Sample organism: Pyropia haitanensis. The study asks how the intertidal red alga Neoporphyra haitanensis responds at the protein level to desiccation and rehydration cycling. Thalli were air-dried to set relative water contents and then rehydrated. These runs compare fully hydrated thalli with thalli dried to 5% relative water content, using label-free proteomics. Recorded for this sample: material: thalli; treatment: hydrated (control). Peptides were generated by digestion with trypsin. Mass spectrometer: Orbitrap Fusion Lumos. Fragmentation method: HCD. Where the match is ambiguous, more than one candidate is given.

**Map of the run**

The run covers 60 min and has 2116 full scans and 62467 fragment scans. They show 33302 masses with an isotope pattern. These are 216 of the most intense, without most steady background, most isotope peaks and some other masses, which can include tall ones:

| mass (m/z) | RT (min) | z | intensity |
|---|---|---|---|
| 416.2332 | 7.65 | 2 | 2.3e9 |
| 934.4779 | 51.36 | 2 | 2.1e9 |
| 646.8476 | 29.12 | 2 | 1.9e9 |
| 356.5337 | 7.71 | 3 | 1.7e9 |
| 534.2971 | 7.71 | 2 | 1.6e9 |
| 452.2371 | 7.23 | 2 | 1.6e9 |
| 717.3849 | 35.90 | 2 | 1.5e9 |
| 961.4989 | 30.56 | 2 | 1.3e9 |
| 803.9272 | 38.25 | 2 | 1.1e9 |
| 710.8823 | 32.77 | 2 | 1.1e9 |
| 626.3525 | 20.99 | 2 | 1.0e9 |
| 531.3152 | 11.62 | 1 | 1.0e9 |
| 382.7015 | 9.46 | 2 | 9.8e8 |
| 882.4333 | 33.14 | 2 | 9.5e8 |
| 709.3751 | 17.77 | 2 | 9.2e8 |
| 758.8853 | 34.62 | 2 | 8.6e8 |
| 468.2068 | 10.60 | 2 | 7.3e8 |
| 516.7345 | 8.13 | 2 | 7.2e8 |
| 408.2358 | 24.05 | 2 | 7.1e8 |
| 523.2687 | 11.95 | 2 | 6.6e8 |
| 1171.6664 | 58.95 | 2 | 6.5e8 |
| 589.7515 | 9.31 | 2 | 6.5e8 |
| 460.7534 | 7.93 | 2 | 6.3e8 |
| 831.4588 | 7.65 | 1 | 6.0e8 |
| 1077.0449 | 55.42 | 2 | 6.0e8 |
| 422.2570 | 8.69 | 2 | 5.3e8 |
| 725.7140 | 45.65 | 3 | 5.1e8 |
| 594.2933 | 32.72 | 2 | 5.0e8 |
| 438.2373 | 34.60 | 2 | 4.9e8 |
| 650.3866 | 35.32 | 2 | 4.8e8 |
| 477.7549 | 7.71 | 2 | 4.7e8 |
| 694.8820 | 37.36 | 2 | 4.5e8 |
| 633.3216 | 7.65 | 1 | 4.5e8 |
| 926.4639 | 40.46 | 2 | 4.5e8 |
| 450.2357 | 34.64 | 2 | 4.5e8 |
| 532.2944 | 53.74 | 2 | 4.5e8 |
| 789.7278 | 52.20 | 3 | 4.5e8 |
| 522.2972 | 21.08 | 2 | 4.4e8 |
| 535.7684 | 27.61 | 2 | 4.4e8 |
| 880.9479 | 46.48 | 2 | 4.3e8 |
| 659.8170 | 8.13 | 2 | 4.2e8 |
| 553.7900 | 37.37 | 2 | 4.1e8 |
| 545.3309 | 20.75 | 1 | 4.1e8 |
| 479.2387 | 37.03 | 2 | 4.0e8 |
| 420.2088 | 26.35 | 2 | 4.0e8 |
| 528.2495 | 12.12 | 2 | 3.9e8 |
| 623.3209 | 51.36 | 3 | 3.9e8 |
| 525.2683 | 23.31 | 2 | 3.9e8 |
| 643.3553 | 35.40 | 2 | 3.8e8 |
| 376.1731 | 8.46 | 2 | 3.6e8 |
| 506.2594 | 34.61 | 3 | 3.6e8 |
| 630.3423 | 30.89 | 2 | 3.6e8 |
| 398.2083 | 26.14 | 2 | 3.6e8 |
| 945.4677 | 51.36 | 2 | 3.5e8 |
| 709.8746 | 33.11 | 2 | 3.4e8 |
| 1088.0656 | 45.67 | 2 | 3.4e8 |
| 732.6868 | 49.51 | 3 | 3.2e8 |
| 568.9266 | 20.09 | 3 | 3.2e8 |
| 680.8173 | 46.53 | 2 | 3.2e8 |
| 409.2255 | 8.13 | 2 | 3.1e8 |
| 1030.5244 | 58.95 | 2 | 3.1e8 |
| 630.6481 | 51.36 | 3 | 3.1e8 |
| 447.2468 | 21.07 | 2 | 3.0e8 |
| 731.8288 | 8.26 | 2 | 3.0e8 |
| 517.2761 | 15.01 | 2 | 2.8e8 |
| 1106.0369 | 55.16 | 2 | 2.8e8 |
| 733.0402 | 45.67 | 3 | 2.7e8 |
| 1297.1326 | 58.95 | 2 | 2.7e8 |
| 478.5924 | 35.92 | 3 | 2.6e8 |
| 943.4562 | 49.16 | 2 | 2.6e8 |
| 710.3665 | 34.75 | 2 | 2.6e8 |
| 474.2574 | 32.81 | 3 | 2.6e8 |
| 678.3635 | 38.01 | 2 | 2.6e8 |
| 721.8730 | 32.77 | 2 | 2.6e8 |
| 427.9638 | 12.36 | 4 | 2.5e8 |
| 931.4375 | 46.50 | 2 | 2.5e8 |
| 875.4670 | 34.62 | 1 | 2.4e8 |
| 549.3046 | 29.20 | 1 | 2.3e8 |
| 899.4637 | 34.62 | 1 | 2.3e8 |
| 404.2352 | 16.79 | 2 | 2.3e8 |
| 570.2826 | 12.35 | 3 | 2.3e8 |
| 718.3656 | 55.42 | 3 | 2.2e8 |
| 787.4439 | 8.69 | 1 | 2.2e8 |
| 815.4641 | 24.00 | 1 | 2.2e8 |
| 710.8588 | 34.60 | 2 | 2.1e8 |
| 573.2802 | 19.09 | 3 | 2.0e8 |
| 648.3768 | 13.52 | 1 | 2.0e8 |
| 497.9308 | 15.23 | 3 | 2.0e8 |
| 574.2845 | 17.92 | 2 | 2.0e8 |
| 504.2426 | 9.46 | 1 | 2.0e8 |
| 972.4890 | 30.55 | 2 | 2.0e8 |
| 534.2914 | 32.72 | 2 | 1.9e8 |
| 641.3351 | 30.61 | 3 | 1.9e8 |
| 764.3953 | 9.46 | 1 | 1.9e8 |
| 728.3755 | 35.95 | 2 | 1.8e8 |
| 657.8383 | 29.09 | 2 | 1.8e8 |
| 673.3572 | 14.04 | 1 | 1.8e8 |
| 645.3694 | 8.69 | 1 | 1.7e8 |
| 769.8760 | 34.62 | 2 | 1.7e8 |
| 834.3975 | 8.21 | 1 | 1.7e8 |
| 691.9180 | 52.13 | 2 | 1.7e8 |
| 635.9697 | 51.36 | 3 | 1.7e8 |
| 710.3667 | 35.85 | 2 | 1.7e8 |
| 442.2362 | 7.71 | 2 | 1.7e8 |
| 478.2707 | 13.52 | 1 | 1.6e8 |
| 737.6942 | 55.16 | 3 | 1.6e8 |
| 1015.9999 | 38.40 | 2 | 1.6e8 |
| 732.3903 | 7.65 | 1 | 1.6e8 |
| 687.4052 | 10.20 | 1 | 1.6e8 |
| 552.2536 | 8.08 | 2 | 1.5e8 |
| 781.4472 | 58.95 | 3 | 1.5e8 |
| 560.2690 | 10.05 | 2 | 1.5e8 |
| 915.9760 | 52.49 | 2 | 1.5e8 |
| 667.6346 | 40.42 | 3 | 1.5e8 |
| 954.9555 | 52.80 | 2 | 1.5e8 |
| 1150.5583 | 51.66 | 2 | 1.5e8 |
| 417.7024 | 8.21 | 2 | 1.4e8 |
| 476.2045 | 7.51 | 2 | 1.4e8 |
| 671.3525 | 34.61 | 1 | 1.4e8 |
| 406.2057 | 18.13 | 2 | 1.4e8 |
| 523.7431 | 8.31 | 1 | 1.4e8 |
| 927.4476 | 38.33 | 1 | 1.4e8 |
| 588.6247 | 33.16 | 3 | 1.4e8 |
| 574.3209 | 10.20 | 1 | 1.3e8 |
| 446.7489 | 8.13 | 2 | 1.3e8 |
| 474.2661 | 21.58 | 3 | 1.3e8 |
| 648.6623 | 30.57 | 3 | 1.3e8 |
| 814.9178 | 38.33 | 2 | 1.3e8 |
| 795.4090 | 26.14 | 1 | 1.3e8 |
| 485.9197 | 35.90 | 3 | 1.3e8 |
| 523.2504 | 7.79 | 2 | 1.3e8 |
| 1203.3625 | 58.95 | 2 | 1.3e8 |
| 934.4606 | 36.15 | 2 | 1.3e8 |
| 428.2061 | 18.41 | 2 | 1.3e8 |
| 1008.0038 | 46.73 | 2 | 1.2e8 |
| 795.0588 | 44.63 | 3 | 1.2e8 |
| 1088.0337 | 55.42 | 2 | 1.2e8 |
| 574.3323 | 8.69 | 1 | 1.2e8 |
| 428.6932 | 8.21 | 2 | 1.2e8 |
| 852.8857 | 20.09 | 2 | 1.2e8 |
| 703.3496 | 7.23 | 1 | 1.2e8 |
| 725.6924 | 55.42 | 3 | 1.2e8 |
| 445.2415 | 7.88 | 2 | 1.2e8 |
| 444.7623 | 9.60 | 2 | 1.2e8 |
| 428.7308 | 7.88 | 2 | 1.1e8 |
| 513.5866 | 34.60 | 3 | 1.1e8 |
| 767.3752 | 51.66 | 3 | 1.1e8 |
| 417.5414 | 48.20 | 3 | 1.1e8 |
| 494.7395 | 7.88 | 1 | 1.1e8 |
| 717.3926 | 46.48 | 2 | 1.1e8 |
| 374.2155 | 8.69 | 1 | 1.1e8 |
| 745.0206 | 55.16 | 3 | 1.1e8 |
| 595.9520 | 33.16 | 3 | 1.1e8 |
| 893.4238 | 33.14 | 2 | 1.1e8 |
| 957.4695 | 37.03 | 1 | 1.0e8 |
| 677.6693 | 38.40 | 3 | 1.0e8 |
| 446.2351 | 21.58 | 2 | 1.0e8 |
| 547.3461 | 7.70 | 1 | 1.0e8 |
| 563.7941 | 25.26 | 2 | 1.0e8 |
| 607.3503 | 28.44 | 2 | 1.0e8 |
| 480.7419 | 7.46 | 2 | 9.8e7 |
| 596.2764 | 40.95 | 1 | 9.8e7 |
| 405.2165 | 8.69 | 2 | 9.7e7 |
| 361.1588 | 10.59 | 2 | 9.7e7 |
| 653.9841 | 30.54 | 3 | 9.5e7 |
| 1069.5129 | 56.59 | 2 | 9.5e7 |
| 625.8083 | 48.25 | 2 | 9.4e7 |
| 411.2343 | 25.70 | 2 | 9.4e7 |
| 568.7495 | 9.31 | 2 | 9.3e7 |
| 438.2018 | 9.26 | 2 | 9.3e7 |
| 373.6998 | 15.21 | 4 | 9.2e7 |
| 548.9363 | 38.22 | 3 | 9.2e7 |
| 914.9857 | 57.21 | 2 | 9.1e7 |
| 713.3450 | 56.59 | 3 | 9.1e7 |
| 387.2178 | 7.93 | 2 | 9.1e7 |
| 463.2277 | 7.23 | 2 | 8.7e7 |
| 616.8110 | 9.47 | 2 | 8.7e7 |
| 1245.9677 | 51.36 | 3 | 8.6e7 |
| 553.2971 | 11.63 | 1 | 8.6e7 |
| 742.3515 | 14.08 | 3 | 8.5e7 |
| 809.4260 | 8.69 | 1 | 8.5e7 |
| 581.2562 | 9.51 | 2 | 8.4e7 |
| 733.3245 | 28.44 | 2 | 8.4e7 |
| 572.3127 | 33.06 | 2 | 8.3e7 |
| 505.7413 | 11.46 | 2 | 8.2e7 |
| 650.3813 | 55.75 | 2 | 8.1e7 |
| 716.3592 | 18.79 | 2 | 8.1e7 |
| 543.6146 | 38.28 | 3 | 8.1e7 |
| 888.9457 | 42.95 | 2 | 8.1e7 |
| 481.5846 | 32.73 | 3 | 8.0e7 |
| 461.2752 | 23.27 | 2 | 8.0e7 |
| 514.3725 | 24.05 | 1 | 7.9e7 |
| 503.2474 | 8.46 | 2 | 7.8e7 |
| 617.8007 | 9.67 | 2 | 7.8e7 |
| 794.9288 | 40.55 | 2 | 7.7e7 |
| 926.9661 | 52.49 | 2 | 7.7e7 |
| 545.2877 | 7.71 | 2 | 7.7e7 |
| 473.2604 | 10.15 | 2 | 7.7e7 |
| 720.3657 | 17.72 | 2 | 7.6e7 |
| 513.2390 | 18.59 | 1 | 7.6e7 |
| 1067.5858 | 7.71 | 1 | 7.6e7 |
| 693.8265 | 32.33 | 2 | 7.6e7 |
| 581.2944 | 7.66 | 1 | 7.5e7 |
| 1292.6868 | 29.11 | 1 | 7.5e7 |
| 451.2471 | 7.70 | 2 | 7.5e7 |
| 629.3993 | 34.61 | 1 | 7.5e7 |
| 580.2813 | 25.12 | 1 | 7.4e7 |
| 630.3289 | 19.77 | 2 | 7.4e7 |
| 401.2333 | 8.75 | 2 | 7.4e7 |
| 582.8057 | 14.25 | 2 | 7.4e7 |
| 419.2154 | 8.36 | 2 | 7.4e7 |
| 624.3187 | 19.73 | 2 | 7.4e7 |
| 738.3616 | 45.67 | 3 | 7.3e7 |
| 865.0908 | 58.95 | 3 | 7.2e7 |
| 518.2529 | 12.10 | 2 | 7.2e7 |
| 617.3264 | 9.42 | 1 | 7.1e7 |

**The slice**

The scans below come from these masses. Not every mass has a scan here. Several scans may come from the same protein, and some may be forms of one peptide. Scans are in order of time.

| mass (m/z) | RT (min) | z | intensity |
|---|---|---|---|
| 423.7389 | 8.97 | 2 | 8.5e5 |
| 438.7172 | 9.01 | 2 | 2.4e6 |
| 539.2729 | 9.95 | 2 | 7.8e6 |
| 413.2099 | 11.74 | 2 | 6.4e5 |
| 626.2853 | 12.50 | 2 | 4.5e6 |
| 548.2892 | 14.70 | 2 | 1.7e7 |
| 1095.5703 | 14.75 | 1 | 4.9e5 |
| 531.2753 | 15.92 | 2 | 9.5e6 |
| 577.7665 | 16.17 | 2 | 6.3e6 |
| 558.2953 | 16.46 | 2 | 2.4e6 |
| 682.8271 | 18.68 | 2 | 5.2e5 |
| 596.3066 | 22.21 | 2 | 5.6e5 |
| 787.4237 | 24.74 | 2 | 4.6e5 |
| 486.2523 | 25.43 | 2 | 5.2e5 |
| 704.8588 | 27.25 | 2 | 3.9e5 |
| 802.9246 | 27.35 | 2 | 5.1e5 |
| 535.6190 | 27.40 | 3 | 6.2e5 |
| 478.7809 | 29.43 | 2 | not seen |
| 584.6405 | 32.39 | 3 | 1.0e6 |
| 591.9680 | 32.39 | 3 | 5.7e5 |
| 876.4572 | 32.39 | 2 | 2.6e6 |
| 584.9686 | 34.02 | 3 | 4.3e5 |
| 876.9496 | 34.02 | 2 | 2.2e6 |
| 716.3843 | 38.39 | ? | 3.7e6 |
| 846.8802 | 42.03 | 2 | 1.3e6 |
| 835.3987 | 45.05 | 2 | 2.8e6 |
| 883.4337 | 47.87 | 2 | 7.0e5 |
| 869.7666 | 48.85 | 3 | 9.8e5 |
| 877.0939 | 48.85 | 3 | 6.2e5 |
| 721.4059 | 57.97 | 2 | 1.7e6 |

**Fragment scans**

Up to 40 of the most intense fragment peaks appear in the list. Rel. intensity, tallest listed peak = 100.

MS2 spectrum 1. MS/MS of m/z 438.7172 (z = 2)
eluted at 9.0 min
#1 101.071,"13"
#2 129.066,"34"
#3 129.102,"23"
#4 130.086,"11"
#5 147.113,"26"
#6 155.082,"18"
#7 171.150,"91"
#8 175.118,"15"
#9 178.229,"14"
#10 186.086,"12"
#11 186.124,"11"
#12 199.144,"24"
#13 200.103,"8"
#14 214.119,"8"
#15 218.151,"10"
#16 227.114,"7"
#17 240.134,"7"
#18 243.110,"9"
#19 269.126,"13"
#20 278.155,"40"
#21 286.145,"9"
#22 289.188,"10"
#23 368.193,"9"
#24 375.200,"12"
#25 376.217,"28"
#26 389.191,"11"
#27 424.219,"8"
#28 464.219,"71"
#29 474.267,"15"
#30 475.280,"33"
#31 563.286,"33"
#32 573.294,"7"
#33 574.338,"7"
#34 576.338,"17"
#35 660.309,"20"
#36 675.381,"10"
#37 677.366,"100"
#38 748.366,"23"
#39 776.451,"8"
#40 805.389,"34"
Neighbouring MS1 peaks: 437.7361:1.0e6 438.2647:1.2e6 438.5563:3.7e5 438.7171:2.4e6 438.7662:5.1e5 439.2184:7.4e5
Fragment matches: 147.11 = y1; 278.16 = y2; 464.22 = y4; 563.29 = y5; 748.37 = y7; 805.39 = y8; 129.07 = b2; 200.10 = b3; 129.10 = y1-H2O; 130.09 = y1-NH3; 660.31 = y6-NH3; 101.07 = a2; 243.11 = internal GAN
Best hit: AGANVGEMK
ID confidence: 99%
Source protein: Uncharacterized protein (I4F81_000603, A0ACC3BJ39, Pyropia yezoensis)

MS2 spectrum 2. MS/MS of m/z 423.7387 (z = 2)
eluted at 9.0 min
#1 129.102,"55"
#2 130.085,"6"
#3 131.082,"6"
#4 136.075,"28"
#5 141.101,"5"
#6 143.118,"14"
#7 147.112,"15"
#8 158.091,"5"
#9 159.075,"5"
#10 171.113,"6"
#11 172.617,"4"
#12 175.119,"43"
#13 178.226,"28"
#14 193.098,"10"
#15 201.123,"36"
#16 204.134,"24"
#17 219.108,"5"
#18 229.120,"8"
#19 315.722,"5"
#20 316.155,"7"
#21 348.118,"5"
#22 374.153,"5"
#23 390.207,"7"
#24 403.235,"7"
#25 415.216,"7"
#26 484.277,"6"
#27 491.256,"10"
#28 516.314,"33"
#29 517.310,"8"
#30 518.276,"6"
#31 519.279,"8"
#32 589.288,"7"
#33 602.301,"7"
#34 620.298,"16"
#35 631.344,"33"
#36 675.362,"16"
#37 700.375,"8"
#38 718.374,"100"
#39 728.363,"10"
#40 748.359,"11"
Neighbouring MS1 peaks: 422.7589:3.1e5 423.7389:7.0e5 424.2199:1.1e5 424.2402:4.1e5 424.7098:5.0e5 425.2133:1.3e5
Fragment matches: 175.12 = y1; 403.24 = y3; 516.31 = y4; 631.34 = y5; 718.37 = y6; 158.09 = y1-NH3; 700.38 = y6-H2O
Best hit: KSDLIDR
ID confidence: 95%
Source protein: Uncharacterized protein (I4F81_010929, A0ACC3CE30, Pyropia yezoensis)

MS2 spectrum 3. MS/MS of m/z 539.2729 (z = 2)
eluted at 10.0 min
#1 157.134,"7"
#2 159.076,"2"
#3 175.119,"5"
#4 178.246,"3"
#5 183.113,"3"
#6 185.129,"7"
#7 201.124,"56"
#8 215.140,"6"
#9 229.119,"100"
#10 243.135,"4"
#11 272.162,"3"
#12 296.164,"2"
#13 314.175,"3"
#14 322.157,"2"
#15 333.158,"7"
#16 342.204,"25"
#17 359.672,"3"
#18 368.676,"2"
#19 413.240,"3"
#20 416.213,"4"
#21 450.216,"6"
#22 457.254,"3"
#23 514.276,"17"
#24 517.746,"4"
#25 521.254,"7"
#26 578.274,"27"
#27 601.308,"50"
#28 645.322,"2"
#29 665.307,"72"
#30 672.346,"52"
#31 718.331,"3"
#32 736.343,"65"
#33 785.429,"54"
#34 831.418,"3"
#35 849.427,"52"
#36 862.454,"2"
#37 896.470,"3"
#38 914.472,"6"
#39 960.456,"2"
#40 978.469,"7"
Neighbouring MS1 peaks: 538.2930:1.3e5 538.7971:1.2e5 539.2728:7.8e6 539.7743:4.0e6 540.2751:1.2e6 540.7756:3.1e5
Fragment matches: 175.12 = y1; 322.16 = y2; 450.22 = y3; 521.25 = y4; 578.27 = y5; 665.31 = y6; 333.16 = y6^2; 736.34 = y7; 368.68 = y7^2; 849.43 = y8; 978.47 = y9; 229.12 = b2; 342.20 = b3; 413.24 = b4; 457.25 = y4-CH4SO; 514.28 = y5-CH4SO; 601.31 = y6-CH4SO; 672.35 = y7-CH4SO; 718.33 = y7-H2O; 359.67 = y7-H2O^2; 785.43 = y8-CH4SO; 831.42 = y8-H2O; 416.21 = y8-H2O^2; 914.47 = y9-CH4SO; 960.46 = y9-H2O; 201.12 = a2; 157.13 = internal LA-CO; 159.08 = internal AS; 185.13 = internal LA; 215.14 = internal EL-CO; 243.14 = internal EL; 272.16 = internal LAS; 296.16 = internal ELA-H2O; 314.18 = internal ELA
Best hit: VELASGAQM[+15.9949]R
ID confidence: 99%
Source protein: Uncharacterized protein (I4F81_005570, A0ACC3BYQ3, Pyropia yezoensis)

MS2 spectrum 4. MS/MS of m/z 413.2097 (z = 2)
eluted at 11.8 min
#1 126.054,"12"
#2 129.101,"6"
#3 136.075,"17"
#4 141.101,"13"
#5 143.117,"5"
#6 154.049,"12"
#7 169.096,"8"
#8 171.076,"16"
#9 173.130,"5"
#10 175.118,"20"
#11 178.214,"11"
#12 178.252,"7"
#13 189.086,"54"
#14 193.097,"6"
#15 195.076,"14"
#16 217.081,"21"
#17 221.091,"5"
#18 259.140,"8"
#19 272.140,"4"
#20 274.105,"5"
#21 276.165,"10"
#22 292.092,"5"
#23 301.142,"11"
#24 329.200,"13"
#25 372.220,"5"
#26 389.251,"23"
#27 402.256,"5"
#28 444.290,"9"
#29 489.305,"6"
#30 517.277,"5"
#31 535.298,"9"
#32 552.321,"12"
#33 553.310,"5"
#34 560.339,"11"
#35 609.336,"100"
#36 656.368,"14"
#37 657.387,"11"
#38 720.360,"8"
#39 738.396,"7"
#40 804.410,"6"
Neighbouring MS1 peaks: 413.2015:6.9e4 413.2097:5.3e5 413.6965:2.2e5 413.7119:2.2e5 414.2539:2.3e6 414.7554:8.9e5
Fragment matches: 175.12 = y1; 276.17 = y2; 389.25 = y3; 552.32 = y4; 609.34 = y5; 217.08 = b2; 274.11 = b3; 259.14 = y2-NH3; 372.22 = y3-NH3; 535.30 = y4-NH3; 720.36 = y6-H2O; 189.09 = a2; 193.10 = internal GY-CO; 221.09 = internal GY; 136.08 = immonium Y
Best hit: SEGYLTR
ID confidence: 95%
Source protein: Small ribosomal subunit protein uS9c (rps9, Q1XDJ7, Pyropia yezoensis)

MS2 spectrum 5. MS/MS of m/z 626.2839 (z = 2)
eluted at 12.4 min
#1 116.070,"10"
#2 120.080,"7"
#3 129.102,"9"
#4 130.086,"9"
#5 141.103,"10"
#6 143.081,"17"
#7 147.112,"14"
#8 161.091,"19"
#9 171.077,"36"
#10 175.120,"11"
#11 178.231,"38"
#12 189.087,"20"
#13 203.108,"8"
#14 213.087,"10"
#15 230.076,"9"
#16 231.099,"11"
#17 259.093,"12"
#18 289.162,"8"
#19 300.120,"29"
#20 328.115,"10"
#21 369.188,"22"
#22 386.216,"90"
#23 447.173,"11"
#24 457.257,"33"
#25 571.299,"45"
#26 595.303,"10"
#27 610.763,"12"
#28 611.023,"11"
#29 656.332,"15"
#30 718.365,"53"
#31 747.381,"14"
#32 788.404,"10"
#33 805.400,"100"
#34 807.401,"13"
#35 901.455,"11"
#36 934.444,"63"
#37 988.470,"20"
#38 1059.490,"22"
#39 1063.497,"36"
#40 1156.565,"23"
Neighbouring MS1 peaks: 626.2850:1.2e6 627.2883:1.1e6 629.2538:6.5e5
Fragment matches: 175.12 = y1; 289.16 = y3; 386.22 = y4; 457.26 = y5; 571.30 = y6; 718.37 = y7; 805.40 = y8; 934.44 = y9; 1063.50 = y10; 189.09 = b2; 447.17 = b4; 369.19 = y4-NH3; 171.08 = b2-H2O; 300.12 = b3-H2O; 161.09 = a2; 213.09 = internal TE-H2O; 231.10 = internal TE; 259.09 = internal EE; 120.08 = immonium F
Best hit: STEESFNAPGGR
ID confidence: 99%
Source protein: Uncharacterized protein (I4F81_000603, A0ACC3BJ39, Pyropia yezoensis)

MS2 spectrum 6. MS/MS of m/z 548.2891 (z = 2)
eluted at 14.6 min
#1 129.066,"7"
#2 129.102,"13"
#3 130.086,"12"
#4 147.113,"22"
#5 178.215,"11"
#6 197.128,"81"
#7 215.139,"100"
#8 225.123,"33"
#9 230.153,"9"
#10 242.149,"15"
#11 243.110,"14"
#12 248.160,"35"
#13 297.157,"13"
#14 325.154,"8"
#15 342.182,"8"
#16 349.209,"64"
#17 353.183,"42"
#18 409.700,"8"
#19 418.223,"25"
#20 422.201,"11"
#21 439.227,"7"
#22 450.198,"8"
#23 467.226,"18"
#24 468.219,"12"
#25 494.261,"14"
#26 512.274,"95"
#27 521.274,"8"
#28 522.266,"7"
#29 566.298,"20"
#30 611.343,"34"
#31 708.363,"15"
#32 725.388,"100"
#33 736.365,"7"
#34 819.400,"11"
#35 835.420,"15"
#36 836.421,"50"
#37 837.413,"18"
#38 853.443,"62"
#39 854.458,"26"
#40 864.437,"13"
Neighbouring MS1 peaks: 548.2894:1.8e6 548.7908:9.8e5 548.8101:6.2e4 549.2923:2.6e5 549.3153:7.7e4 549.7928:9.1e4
Fragment matches: 147.11 = y1; 248.16 = y2; 349.21 = y3; 512.27 = y4; 611.34 = y5; 725.39 = y6; 853.44 = y7; 129.10 = y1-H2O; 130.09 = y1-NH3; 230.15 = y2-H2O; 494.26 = y4-H2O; 708.36 = y6-NH3; 836.42 = y7-NH3; 418.22 = y7-H2O^2; 225.12 = b2-H2O; 353.18 = b3-H2O; 467.23 = b4-H2O; 566.30 = b5-H2O; 215.14 = a2; 242.15 = internal LQ; 243.11 = internal QN
Best hit: ELQNVYTTK
ID confidence: 99%
Source protein: Uncharacterized protein (I4F81_005570, A0ACC3BYQ3, Pyropia yezoensis)

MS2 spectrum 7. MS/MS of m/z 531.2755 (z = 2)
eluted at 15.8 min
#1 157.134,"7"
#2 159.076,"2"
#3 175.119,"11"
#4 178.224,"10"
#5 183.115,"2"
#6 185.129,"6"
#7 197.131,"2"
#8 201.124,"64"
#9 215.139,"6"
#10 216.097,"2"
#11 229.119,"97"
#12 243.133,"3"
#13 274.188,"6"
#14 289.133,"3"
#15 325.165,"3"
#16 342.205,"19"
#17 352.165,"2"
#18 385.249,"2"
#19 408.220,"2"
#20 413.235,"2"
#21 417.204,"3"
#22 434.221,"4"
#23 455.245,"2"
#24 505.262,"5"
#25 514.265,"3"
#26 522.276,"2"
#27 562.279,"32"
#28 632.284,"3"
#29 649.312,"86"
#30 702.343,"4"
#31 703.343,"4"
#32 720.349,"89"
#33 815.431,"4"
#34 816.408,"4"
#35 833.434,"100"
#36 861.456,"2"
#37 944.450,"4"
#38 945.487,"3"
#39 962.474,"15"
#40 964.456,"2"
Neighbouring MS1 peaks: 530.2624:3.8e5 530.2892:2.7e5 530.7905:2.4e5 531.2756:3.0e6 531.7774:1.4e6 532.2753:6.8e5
Relative to scan 3, this peptide measures about 15.99 Da lighter. Recurring here: scan 3's b2, b3 and y1. Moved by the same mass: that scan's y3 to 434.22, y4 to 505.26, y5 to 562.28, y6 to 649.31, y7 to 720.35.
Fragment matches: 175.12 = y1; 434.22 = y3; 505.26 = y4; 562.28 = y5; 649.31 = y6; 720.35 = y7; 833.43 = y8; 962.47 = y9; 229.12 = b2; 342.21 = b3; 289.13 = y2-NH3; 632.28 = y6-NH3; 702.34 = y7-H2O; 352.17 = y7-NH3^2; 815.43 = y8-H2O; 816.41 = y8-NH3; 408.22 = y8-H2O^2; 201.12 = a2; 522.28 = precursor-H2O^2; 157.13 = internal LA-CO; 159.08 = internal AS; 185.13 = internal LA; 215.14 = internal EL-CO; 216.10 = internal ASG; 243.13 = internal EL
Best hit: VELASGAQMR
ID confidence: 99%
Source protein: Uncharacterized protein (I4F81_005570, A0ACC3BYQ3, Pyropia yezoensis)

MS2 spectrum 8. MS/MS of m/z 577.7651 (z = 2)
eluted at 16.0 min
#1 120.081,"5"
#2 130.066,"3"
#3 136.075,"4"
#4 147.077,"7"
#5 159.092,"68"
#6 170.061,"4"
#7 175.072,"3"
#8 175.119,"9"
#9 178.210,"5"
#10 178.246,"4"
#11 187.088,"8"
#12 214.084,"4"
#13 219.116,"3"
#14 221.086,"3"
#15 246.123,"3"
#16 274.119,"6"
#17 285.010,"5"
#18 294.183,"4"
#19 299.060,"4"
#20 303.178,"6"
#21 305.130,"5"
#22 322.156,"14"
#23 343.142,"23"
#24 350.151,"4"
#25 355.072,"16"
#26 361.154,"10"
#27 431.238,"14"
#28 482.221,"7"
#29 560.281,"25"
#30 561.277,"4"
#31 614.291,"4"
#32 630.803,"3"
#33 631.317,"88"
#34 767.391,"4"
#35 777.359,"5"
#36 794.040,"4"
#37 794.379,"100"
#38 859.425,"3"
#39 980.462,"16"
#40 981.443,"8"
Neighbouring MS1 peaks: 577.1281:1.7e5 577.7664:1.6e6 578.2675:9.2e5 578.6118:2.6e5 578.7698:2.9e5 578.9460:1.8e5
Fragment matches: 175.12 = y1; 303.18 = y2; 431.24 = y3; 560.28 = y4; 631.32 = y5; 794.38 = y6; 980.46 = y7; 175.07 = b2; 361.15 = b3; 614.29 = y5-NH3; 777.36 = y6-NH3; 482.22 = y7-NH3^2; 343.14 = b3-H2O; 147.08 = a2; 246.12 = internal SW-CO; 274.12 = internal SW; 322.16 = internal WY-CO; 350.15 = internal WY; 136.08 = immonium Y; 159.09 = immonium W
Best hit: SSWYAEQQR
ID confidence: 99%
Source protein: Uncharacterized protein (I4F81_005570, A0ACC3BYQ3, Pyropia yezoensis)

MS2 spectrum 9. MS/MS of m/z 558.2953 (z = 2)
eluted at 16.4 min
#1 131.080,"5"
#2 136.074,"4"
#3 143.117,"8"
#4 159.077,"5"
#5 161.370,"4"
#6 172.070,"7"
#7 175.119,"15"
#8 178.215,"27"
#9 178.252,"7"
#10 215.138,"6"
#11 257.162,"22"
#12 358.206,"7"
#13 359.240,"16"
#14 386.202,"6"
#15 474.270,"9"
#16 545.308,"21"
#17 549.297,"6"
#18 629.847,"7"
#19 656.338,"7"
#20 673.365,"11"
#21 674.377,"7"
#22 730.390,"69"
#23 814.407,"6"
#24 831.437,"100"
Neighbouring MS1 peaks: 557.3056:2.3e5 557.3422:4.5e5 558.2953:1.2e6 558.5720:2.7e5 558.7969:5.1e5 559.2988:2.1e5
Fragment matches: 175.12 = y1; 359.24 = y3; 474.27 = y4; 545.31 = y5; 673.37 = y6; 730.39 = y7; 831.44 = y8; 172.07 = b3; 386.20 = b5; 656.34 = y6-NH3; 814.41 = y8-NH3; 549.30 = precursor-H2O^2; 131.08 = internal TG-CO; 159.08 = internal TG; 215.14 = internal LT
Best hit: GGGLTGQADAIR
ID confidence: 99%
Source protein: Small ribosomal subunit protein uS9c (rps9, Q1XDJ7, Pyropia yezoensis)

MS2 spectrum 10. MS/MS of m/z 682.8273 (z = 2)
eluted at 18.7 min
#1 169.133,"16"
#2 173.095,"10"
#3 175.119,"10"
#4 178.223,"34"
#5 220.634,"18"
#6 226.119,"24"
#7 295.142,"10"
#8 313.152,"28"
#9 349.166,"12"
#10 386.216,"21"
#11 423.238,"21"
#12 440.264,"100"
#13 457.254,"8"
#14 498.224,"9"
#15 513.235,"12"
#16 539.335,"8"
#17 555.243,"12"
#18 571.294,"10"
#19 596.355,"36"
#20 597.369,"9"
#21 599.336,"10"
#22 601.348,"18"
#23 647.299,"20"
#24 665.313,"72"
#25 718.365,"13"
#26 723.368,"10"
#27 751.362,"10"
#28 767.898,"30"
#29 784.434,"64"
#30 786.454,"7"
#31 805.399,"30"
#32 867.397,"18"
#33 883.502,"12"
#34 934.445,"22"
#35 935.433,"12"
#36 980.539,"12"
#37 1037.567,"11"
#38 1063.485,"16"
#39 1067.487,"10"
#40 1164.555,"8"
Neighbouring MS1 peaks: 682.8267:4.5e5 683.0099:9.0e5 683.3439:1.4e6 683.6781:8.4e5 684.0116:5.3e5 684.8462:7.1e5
Relative to scan 5, the neutral mass is about 113.09 Da heavier. The peaks in common include scan 5's y1, y4, y5, y6, y7, y8, y9 and y10.
Fragment matches: 175.12 = y1; 386.22 = y4; 457.25 = y5; 571.29 = y6; 718.37 = y7; 805.40 = y8; 934.45 = y9; 1063.49 = y10
Best hit: LSTEESFNAPGGR
ID confidence: 99%
Source protein: Uncharacterized protein (I4F81_000603, A0ACC3BJ39, Pyropia yezoensis)

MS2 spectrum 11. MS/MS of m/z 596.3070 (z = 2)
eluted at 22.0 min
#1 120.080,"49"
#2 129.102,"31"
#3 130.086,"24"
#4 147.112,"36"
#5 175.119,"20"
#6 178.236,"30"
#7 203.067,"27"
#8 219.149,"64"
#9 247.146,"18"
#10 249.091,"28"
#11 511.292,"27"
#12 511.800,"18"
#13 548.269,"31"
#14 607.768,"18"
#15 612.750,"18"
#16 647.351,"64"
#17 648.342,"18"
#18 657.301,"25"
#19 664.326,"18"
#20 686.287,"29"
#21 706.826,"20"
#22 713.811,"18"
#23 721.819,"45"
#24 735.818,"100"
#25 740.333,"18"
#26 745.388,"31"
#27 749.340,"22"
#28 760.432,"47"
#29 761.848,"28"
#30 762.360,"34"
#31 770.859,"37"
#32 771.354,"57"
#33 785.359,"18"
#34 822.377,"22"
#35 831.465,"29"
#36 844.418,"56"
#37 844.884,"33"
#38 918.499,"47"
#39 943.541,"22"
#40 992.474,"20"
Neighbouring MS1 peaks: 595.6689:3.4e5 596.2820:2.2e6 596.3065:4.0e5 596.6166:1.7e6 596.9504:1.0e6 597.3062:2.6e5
Fragment matches: 175.12 = y1; 745.39 = y7; 249.09 = b2; 647.35 = b6
Best hit: TM[+15.9949]VVSLTGPDR
ID confidence: 90%
Source protein: Uncharacterized protein (I4F81_000603, A0ACC3BJ39, Pyropia yezoensis)

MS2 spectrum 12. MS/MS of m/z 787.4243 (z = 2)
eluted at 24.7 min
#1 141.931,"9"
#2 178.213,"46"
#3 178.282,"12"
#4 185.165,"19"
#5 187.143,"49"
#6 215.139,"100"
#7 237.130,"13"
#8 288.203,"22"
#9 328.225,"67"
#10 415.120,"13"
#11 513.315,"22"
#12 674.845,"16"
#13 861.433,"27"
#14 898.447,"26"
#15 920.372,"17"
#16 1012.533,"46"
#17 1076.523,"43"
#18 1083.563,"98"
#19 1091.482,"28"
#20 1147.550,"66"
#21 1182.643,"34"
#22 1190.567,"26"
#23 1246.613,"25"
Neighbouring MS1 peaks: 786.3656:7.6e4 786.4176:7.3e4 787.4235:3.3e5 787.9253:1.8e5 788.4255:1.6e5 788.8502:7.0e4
Fragment matches: 513.32 = y5; 861.43 = y8; 1076.52 = y10; 1147.55 = y11; 1246.61 = y12; 215.14 = b2; 328.23 = b3; 1083.56 = y11-CH4SO; 187.14 = a2
Best hit: TLLVANTSNM[+15.9949]PVAAR
ID confidence: 90%
Source protein: Uncharacterized protein (I4F81_012465, A0ACC3CI98, Pyropia yezoensis)

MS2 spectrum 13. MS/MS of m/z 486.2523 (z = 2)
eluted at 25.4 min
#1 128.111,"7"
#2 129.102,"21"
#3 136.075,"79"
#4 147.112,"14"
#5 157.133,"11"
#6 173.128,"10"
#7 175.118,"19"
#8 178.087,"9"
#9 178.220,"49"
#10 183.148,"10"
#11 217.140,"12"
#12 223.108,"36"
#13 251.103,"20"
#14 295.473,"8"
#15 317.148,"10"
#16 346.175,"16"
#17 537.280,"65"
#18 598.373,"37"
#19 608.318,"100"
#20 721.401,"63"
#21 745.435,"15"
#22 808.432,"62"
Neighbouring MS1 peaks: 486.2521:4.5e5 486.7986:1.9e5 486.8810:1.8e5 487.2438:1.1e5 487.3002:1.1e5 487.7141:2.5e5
Fragment matches: 175.12 = y1; 537.28 = y4; 608.32 = y5; 721.40 = y6; 808.43 = y7; 251.10 = b2; 346.18 = b3-H2O; 223.11 = a2; 136.08 = immonium Y
Best hit: YSIAFQSR
ID confidence: 99%
Source protein: Uncharacterized protein (I4F81_002451, A0ACC3BQG2, Pyropia yezoensis)

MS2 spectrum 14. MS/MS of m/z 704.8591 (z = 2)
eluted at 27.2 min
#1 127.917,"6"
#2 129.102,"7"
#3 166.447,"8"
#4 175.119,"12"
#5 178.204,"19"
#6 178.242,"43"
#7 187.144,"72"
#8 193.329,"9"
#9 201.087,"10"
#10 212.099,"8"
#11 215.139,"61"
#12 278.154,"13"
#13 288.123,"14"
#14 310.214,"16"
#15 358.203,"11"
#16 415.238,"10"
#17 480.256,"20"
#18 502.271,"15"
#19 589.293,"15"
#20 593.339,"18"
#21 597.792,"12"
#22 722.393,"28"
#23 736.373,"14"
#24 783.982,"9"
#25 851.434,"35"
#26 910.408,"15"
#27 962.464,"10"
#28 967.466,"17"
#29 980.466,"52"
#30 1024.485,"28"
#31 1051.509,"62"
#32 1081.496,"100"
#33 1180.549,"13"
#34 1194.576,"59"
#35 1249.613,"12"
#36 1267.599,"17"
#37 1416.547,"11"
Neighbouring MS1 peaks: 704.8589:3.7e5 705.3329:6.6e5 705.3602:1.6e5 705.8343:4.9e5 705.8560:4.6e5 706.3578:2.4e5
Fragment matches: 358.20 = y4; 415.24 = y5; 502.27 = y6; 589.29 = y7; 736.37 = y8; 967.47 = y11; 1024.49 = y12; 1081.50 = y13; 1194.58 = y14; 597.79 = y14^2; 215.14 = b2; 1051.51 = b12; 129.10 = y1-H2O; 310.21 = b3-H2O; 187.14 = a2
Best hit: TLLGGGSSFSSGGPGK
ID confidence: 99%
Source protein: Uncharacterized protein (I4F81_001935, A0ACC3BP12, Pyropia yezoensis)
Likely also present: AASEAEEEIAAYR [z=2] - 175.12 = y1; 480.26 = y4; 593.34 = y5; 851.43 = y7; 980.47 = y8; 1180.55 = y10

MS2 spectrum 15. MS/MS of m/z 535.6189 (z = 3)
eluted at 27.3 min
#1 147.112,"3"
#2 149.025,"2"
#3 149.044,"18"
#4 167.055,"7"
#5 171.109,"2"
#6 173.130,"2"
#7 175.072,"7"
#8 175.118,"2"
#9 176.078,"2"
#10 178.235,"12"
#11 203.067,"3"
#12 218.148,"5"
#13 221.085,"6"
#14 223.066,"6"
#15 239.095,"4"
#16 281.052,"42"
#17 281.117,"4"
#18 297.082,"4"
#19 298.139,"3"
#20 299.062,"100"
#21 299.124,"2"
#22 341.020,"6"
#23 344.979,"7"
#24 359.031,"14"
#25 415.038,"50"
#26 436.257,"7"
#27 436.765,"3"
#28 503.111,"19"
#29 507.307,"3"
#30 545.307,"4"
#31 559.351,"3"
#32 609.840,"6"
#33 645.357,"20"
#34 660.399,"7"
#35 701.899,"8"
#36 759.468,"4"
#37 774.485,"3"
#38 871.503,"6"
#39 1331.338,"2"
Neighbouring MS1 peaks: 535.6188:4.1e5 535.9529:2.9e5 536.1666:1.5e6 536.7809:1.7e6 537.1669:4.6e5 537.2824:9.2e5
Fragment matches: 147.11 = y1; 218.15 = y2; 559.35 = y5; 660.40 = y6; 759.47 = y7; 545.31 = y10^2; 609.84 = y11^2; 645.36 = y12^2; 701.90 = y13^2; 203.07 = b2; 298.14 = b3-H2O; 175.07 = a2
Best hit: DSLAESDKVTLEVAK
ID confidence: 99%
Source protein: Uncharacterized protein (I4F81_012465, A0ACC3CI98, Pyropia yezoensis)

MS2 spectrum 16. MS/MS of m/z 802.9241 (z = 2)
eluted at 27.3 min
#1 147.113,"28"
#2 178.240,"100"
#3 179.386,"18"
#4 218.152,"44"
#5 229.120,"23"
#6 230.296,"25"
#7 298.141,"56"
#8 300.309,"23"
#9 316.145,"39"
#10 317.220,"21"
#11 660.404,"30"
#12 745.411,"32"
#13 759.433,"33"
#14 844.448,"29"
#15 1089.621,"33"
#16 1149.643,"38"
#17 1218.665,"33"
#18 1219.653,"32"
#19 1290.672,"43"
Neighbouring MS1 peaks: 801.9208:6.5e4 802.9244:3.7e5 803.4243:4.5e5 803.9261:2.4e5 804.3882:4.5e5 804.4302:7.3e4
The same neutral mass as scan 15, in a different charge state and at about the same time. Recurring here: scan 15's y1, y2 and y6.
Fragment matches: 147.11 = y1; 218.15 = y2; 317.22 = y3; 660.40 = y6; 1089.62 = y10; 1218.67 = y11; 745.41 = y14^2; 316.15 = b3; 298.14 = b3-H2O; 229.12 = internal EV
Best hit: DSLAESDKVTLEVAK
ID confidence: 99%
Source protein: Uncharacterized protein (I4F81_012465, A0ACC3CI98, Pyropia yezoensis)

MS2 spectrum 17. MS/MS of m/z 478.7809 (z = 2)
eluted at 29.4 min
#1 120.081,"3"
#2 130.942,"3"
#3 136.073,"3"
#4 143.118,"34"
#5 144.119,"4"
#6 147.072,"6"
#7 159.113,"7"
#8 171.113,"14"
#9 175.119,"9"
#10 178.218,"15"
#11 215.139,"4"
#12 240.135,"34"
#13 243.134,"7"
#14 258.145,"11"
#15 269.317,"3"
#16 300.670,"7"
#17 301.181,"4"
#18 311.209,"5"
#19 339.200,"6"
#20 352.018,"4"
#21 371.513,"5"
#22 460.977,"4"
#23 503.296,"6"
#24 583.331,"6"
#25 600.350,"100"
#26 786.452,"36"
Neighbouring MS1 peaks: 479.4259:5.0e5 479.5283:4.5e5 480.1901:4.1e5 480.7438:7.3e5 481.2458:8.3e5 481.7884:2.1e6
Fragment matches: 175.12 = y1; 503.30 = y4; 600.35 = y5; 786.45 = y7; 171.11 = b2; 258.15 = b3; 583.33 = y5-NH3; 240.14 = b3-H2O; 339.20 = b4-H2O; 143.12 = a2
Best hit: GISVPSLQR
ID confidence: 90%
Source protein: Uncharacterized protein (I4F81_012465, A0ACC3CI98, Pyropia yezoensis)

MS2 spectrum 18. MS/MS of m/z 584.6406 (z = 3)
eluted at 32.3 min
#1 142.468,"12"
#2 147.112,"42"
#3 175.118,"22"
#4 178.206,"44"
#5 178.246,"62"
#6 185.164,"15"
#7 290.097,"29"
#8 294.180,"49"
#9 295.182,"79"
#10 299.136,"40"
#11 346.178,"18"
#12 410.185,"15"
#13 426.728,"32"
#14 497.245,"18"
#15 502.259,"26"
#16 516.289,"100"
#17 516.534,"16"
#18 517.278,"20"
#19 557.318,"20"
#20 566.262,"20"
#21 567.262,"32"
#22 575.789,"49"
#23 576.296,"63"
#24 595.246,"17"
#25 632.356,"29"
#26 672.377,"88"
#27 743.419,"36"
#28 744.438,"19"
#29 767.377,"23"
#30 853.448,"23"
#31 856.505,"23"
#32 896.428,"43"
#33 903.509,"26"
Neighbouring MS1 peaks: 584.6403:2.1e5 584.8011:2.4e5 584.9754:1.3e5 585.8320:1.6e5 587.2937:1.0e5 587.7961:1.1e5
Fragment matches: 175.12 = y1; 346.18 = y3; 516.29 = y5; 672.38 = y7; 743.42 = y8; 856.51 = y9; 767.38 = b8; 896.43 = b9
Best hit: LANDPQAGELAGVGLNGR
ID confidence: 90%
Source protein: Uncharacterized protein (I4F81_003668, A0ACC3BTQ0, Pyropia yezoensis)

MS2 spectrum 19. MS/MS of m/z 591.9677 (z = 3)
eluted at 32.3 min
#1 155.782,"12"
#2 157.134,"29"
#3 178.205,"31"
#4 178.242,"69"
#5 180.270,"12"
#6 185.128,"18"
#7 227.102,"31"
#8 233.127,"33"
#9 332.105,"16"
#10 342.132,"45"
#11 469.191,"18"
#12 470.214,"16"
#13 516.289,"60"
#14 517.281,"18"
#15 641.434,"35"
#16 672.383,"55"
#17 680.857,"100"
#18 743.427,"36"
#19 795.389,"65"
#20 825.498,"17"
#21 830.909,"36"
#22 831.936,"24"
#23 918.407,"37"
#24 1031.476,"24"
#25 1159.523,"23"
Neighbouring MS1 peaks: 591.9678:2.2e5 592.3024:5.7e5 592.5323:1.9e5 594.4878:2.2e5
Fragment matches: 516.29 = y5; 672.38 = y7; 743.43 = y8; 680.86 = y14^2; 795.39 = y16^2; 830.91 = y17^2; 185.13 = b2; 918.41 = b9; 1031.48 = b10; 1159.52 = b12; 157.13 = a2
Best hit: LANDPQAGELAGVGLNGR with a sodium ion in place of a proton (+21.982 Da) (unlocalised)
ID confidence: 40%
Source protein: Uncharacterized protein (I4F81_003668, A0ACC3BTQ0, Pyropia yezoensis), if the peptide is right

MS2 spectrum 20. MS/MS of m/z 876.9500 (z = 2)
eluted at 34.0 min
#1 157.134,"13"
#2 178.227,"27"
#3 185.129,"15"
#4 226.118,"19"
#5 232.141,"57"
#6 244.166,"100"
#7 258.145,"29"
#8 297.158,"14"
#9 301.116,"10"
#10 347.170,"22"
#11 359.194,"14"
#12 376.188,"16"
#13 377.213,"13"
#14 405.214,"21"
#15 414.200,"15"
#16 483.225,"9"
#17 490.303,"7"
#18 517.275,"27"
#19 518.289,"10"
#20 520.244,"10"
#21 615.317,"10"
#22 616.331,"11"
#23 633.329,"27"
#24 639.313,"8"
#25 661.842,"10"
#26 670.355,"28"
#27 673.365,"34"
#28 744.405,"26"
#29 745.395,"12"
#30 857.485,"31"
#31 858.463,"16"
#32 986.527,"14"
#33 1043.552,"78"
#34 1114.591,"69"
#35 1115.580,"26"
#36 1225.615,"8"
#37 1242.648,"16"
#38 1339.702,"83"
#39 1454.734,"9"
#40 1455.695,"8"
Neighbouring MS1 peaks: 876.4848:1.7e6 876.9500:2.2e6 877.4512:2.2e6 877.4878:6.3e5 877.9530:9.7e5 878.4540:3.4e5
Against scan 18, the neutral mass is about 0.99 Da heavier. Shifted by that mass: scan 18's y3 to 347.17, y5 to 517.28, y7 to 673.37, y8 to 744.41, y9 to 857.49.
Fragment matches: 232.14 = y2; 347.17 = y3; 517.28 = y5; 673.37 = y7; 744.41 = y8; 857.49 = y9; 986.53 = y10; 1043.55 = y11; 1114.59 = y12; 1242.65 = y13; 1339.70 = y14; 670.36 = y14^2; 1454.73 = y15; 185.13 = b2; 414.20 = b4; 639.31 = b6; 1225.62 = y13-NH3; 661.84 = y14-NH3^2; 157.13 = a2; 226.12 = internal PQ; 297.16 = internal PQA; 301.12 = internal AND; 483.23 = internal PQAGE
Best hit: LANDPQAGELAGVGLN[+0.9840]GR
ID confidence: 99%
Source protein: Uncharacterized protein (I4F81_003668, A0ACC3BTQ0, Pyropia yezoensis)

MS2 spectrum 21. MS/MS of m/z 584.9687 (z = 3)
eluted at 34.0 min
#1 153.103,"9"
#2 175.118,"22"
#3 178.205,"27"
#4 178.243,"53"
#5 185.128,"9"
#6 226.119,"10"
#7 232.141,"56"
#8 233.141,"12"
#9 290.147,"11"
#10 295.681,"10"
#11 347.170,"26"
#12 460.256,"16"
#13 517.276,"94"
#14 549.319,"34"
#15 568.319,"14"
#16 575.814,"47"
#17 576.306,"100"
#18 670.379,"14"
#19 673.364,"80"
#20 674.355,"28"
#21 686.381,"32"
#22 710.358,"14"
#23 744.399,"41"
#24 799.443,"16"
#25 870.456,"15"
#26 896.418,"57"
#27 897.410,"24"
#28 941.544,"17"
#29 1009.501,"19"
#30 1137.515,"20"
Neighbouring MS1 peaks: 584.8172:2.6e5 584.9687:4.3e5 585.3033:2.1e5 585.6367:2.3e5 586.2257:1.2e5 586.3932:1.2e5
Same neutral mass as scan 20, in a different charge state and at about the same time. Shared peaks include scan 20's b2, y2, y3, y5, y7 and y8.
Fragment matches: 175.12 = y1; 232.14 = y2; 347.17 = y3; 460.26 = y4; 517.28 = y5; 673.36 = y7; 744.40 = y8; 185.13 = b2; 710.36 = b7; 896.42 = b9; 1009.50 = b10; 226.12 = internal PQ
Best hit: LANDPQAGELAGVGLN[+0.9840]GR
ID confidence: 99%
Source protein: Uncharacterized protein (I4F81_003668, A0ACC3BTQ0, Pyropia yezoensis)

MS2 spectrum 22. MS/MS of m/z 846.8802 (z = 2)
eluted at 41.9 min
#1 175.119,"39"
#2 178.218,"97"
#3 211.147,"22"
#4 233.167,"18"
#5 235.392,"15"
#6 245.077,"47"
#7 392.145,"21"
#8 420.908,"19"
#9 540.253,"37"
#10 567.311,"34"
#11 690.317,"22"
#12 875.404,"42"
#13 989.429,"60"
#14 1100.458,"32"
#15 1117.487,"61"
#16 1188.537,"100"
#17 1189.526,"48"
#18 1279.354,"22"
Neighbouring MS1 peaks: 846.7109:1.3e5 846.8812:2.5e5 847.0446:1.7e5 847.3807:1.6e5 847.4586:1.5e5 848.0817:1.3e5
Fragment matches: 175.12 = y1; 875.40 = y7; 989.43 = y8; 1117.49 = y9; 1188.54 = y10; 245.08 = b2; 392.15 = b3; 1100.46 = y9-NH3
Best hit: EDFLAQNSFTSYDR
ID confidence: 99%
Source protein: Uncharacterized protein (I4F81_012465, A0ACC3CI98, Pyropia yezoensis)

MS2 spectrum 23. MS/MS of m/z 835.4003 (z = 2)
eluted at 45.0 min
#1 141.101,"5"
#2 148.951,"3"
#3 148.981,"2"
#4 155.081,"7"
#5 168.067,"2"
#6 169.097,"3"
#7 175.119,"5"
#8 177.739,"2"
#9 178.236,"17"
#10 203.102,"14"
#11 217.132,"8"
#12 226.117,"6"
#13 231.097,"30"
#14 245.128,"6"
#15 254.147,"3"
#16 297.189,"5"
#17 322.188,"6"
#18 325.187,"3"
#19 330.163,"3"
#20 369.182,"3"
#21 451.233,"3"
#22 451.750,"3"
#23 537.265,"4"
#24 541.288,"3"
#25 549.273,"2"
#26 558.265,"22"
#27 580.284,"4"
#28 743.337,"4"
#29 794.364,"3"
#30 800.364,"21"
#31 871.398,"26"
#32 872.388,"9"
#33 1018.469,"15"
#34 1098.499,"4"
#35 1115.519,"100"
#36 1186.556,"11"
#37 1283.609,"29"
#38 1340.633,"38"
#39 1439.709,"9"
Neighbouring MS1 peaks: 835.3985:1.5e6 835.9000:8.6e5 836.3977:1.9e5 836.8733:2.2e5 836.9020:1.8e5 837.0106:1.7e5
Fragment matches: 175.12 = y1; 322.19 = y2; 451.23 = y3; 580.28 = y4; 743.34 = y5; 800.36 = y6; 871.40 = y7; 1018.47 = y8; 1115.52 = y9; 558.27 = y9^2; 1186.56 = y10; 1283.61 = y11; 1340.63 = y12; 1439.71 = y13; 231.10 = b2; 330.16 = b3; 1098.50 = y9-NH3; 369.18 = b4-H2O; 537.27 = b6-H2O; 203.10 = a2; 141.10 = internal PA-CO; 155.08 = internal GP; 169.10 = internal PA; 217.13 = internal PF-CO; 226.12 = internal GPA; 245.13 = internal PF; 325.19 = internal VGPA
Best hit: TEVGPAPFAGYEEFR
ID confidence: 99%
Source protein: Uncharacterized protein (I4F81_000603, A0ACC3BJ39, Pyropia yezoensis)

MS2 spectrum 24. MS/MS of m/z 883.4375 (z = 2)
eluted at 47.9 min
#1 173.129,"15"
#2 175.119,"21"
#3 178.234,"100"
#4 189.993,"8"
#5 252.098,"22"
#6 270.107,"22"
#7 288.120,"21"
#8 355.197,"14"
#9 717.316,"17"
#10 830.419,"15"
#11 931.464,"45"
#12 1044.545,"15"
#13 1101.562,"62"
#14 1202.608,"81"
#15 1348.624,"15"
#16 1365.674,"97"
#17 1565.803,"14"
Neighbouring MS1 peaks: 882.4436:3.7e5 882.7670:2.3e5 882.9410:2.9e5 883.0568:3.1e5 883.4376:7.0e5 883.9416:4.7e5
Fragment matches: 175.12 = y1; 717.32 = y5; 830.42 = y6; 931.46 = y7; 1044.55 = y8; 1101.56 = y9; 1202.61 = y10; 1365.67 = y11; 1565.80 = y13; 288.12 = b3; 1348.62 = y11-NH3; 270.11 = b3-H2O
Best hit: EASIYTGITISEYYR
ID confidence: 99%
Source protein: Uncharacterized protein (I4F81_012465, A0ACC3CI98, Pyropia yezoensis)

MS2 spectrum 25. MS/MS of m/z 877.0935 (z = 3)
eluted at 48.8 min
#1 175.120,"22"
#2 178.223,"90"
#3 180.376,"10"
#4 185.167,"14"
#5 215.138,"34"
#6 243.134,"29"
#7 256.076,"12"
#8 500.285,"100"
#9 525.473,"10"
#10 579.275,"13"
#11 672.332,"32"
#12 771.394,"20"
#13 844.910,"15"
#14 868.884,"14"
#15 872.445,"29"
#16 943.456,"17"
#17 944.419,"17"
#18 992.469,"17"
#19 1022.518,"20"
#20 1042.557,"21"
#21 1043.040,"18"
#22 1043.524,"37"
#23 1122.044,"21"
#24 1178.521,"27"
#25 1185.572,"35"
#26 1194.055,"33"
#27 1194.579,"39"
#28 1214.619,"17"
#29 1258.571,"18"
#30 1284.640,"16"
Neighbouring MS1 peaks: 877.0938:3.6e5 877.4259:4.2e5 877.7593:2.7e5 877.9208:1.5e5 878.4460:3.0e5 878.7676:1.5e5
Fragment matches: 175.12 = y1; 500.29 = y4; 672.33 = y6; 771.39 = y7; 872.45 = y8; 1042.56 = y10; 1214.62 = y12; 992.47 = y18^2; 1122.04 = y21^2; 1194.06 = y23^2; 1258.57 = y24^2; 243.13 = b2; 1185.57 = y23-NH3^2; 215.14 = a2
Best hit: LEGSSATVQVYEETAGLTVGDPVER plus a sodium ion in place of a proton (+21.982 Da), site not determined
ID confidence: 40%
Source protein: Uncharacterized protein (I4F81_012465, A0ACC3CI98, Pyropia yezoensis), if the peptide is right

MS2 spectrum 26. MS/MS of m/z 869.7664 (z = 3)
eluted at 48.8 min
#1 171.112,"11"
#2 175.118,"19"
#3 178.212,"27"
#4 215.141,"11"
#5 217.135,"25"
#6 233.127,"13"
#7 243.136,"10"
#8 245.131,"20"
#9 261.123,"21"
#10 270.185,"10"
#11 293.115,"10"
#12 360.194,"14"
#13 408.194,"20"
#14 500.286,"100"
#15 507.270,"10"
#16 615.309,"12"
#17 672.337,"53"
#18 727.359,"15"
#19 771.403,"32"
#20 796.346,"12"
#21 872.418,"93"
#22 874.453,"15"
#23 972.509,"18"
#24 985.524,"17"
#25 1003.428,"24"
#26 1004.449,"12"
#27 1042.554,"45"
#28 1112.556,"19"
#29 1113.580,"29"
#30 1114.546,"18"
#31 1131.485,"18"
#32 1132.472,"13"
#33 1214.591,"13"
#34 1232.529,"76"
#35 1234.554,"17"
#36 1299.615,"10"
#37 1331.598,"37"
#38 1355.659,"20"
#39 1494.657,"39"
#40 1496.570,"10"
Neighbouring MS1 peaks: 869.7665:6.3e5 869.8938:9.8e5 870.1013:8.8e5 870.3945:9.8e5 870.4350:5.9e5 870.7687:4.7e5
Fragment matches: 175.12 = y1; 500.29 = y4; 615.31 = y5; 672.34 = y6; 771.40 = y7; 985.52 = y9; 1042.55 = y10; 1113.58 = y11; 243.14 = b2; 972.51 = b10; 727.36 = b8-H2O; 215.14 = a2
Best hit: LEGSSATVQVYEETAGLTVGDPVER
ID confidence: 90%
Source protein: Uncharacterized protein (I4F81_012465, A0ACC3CI98, Pyropia yezoensis)

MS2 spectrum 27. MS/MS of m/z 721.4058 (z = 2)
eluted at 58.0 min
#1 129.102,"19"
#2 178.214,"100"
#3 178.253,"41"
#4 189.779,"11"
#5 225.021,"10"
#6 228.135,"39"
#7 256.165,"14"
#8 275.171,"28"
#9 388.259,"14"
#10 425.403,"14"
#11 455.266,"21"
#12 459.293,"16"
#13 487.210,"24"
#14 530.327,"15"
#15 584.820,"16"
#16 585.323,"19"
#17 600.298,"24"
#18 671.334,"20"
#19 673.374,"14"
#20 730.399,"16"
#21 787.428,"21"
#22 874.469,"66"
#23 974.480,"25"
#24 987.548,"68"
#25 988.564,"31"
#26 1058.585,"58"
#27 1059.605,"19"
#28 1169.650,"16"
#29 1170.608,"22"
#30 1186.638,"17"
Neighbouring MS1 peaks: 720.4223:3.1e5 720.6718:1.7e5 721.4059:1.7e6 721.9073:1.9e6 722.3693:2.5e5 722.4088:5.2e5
Fragment matches: 275.17 = y3; 388.26 = y4; 459.29 = y5; 530.33 = y6; 787.43 = y9; 874.47 = y10; 987.55 = y11; 1058.59 = y12; 1186.64 = y13; 256.17 = b3; 455.27 = b5; 584.82 = y13-H2O^2; 585.32 = y13-NH3^2; 129.10 = a2; 228.14 = internal VQ
Best hit: GVVQALSDAAAAIAGK
ID confidence: 99%
Source protein: Uncharacterized protein (I4F81_010929, A0ACC3CE30, Pyropia yezoensis)

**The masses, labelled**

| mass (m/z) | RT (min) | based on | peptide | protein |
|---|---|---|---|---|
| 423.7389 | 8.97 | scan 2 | KSDLIDR | Uncharacterized protein (A0ACC3CE30) |
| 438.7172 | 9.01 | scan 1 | AGANVGEMK | Uncharacterized protein (A0ACC3BJ39) |
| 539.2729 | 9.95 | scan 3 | VELASGAQM[+15.9949]R | Uncharacterized protein (A0ACC3BYQ3) |
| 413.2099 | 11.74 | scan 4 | SEGYLTR | rps9 |
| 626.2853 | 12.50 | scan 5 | STEESFNAPGGR | Uncharacterized protein (A0ACC3BJ39) |
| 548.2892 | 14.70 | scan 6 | ELQNVYTTK | Uncharacterized protein (A0ACC3BYQ3) |
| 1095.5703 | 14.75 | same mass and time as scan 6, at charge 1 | ELQNVYTTK | Uncharacterized protein (A0ACC3BYQ3) |
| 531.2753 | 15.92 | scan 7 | VELASGAQMR | Uncharacterized protein (A0ACC3BYQ3) |
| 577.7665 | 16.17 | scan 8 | SSWYAEQQR | Uncharacterized protein (A0ACC3BYQ3) |
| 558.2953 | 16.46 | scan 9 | GGGLTGQADAIR | rps9 |
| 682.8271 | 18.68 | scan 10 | LSTEESFNAPGGR | Uncharacterized protein (A0ACC3BJ39) |
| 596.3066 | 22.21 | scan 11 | TM[+15.9949]VVSLTGPDR | Uncharacterized protein (A0ACC3BJ39) |
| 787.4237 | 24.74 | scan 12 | TLLVANTSNM[+15.9949]PVAAR | Uncharacterized protein (A0ACC3CI98) |
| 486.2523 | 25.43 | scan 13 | YSIAFQSR | Uncharacterized protein (A0ACC3BQG2) |
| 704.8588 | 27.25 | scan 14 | TLLGGGSSFSSGGPGK | Uncharacterized protein (A0ACC3BP12) |
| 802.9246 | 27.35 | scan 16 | DSLAESDKVTLEVAK | Uncharacterized protein (A0ACC3CI98) |
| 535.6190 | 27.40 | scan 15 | DSLAESDKVTLEVAK | Uncharacterized protein (A0ACC3CI98) |
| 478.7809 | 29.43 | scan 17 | GISVPSLQR | Uncharacterized protein (A0ACC3CI98) |
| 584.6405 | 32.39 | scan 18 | LANDPQAGELAGVGLNGR | Uncharacterized protein (A0ACC3BTQ0) |
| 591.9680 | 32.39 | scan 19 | LANDPQAGELAGVGLNGR and a sodium ion in place of a proton (+21.982 Da), position not fixed by the fragments (only a guess) | Uncharacterized protein (A0ACC3BTQ0), if the peptide is right |
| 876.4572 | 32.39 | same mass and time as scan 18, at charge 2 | LANDPQAGELAGVGLNGR | Uncharacterized protein (A0ACC3BTQ0) |
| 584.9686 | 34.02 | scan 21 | LANDPQAGELAGVGLN[+0.9840]GR | Uncharacterized protein (A0ACC3BTQ0) |
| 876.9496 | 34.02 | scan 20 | LANDPQAGELAGVGLN[+0.9840]GR | Uncharacterized protein (A0ACC3BTQ0) |
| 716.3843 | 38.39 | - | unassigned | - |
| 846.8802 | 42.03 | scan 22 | EDFLAQNSFTSYDR | Uncharacterized protein (A0ACC3CI98) |
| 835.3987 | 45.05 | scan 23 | TEVGPAPFAGYEEFR | Uncharacterized protein (A0ACC3BJ39) |
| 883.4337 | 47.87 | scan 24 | EASIYTGITISEYYR | Uncharacterized protein (A0ACC3CI98) |
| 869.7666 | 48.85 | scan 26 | LEGSSATVQVYEETAGLTVGDPVER | Uncharacterized protein (A0ACC3CI98) |
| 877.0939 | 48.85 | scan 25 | LEGSSATVQVYEETAGLTVGDPVER with a sodium ion in place of a proton (+21.982 Da) (unlocalised) (only a guess) | Uncharacterized protein (A0ACC3CI98), if the peptide is right |
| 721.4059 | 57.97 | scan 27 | GVVQALSDAAAAIAGK | Uncharacterized protein (A0ACC3CE30) |

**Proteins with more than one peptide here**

- Scans 1, 5, 10, 11 and 23: 5 peptides of Uncharacterized protein (I4F81_000603, A0ACC3BJ39, Pyropia yezoensis). These scans cover residues 39-62 and 170-193 of its 240 residues.
- Scans 2 and 27: 2 peptides of Uncharacterized protein (I4F81_010929, A0ACC3CE30, Pyropia yezoensis). These scans cover residues 400-415 and 691-697 of its 709 residues.
- Scans 3, 6, 7 and 8: 3 peptides of Uncharacterized protein (I4F81_005570, A0ACC3BYQ3, Pyropia yezoensis). These scans cover residues 88-96, 101-109 and 120-129 of its 159 residues.
- Scans 4 and 9: 2 peptides of Small ribosomal subunit protein uS9c (rps9, Q1XDJ7, Pyropia yezoensis). These scans cover residues 76-87 and 107-113 of its 137 residues.
- Scans 12, 15, 16, 17, 22, 24 and 26: 6 peptides of Uncharacterized protein (I4F81_012465, A0ACC3CI98, Pyropia yezoensis). These scans cover residues 51-75, 115-123, 304-333, 494-508 and 512-525 of its 613 residues. Scan 25 may belong here too.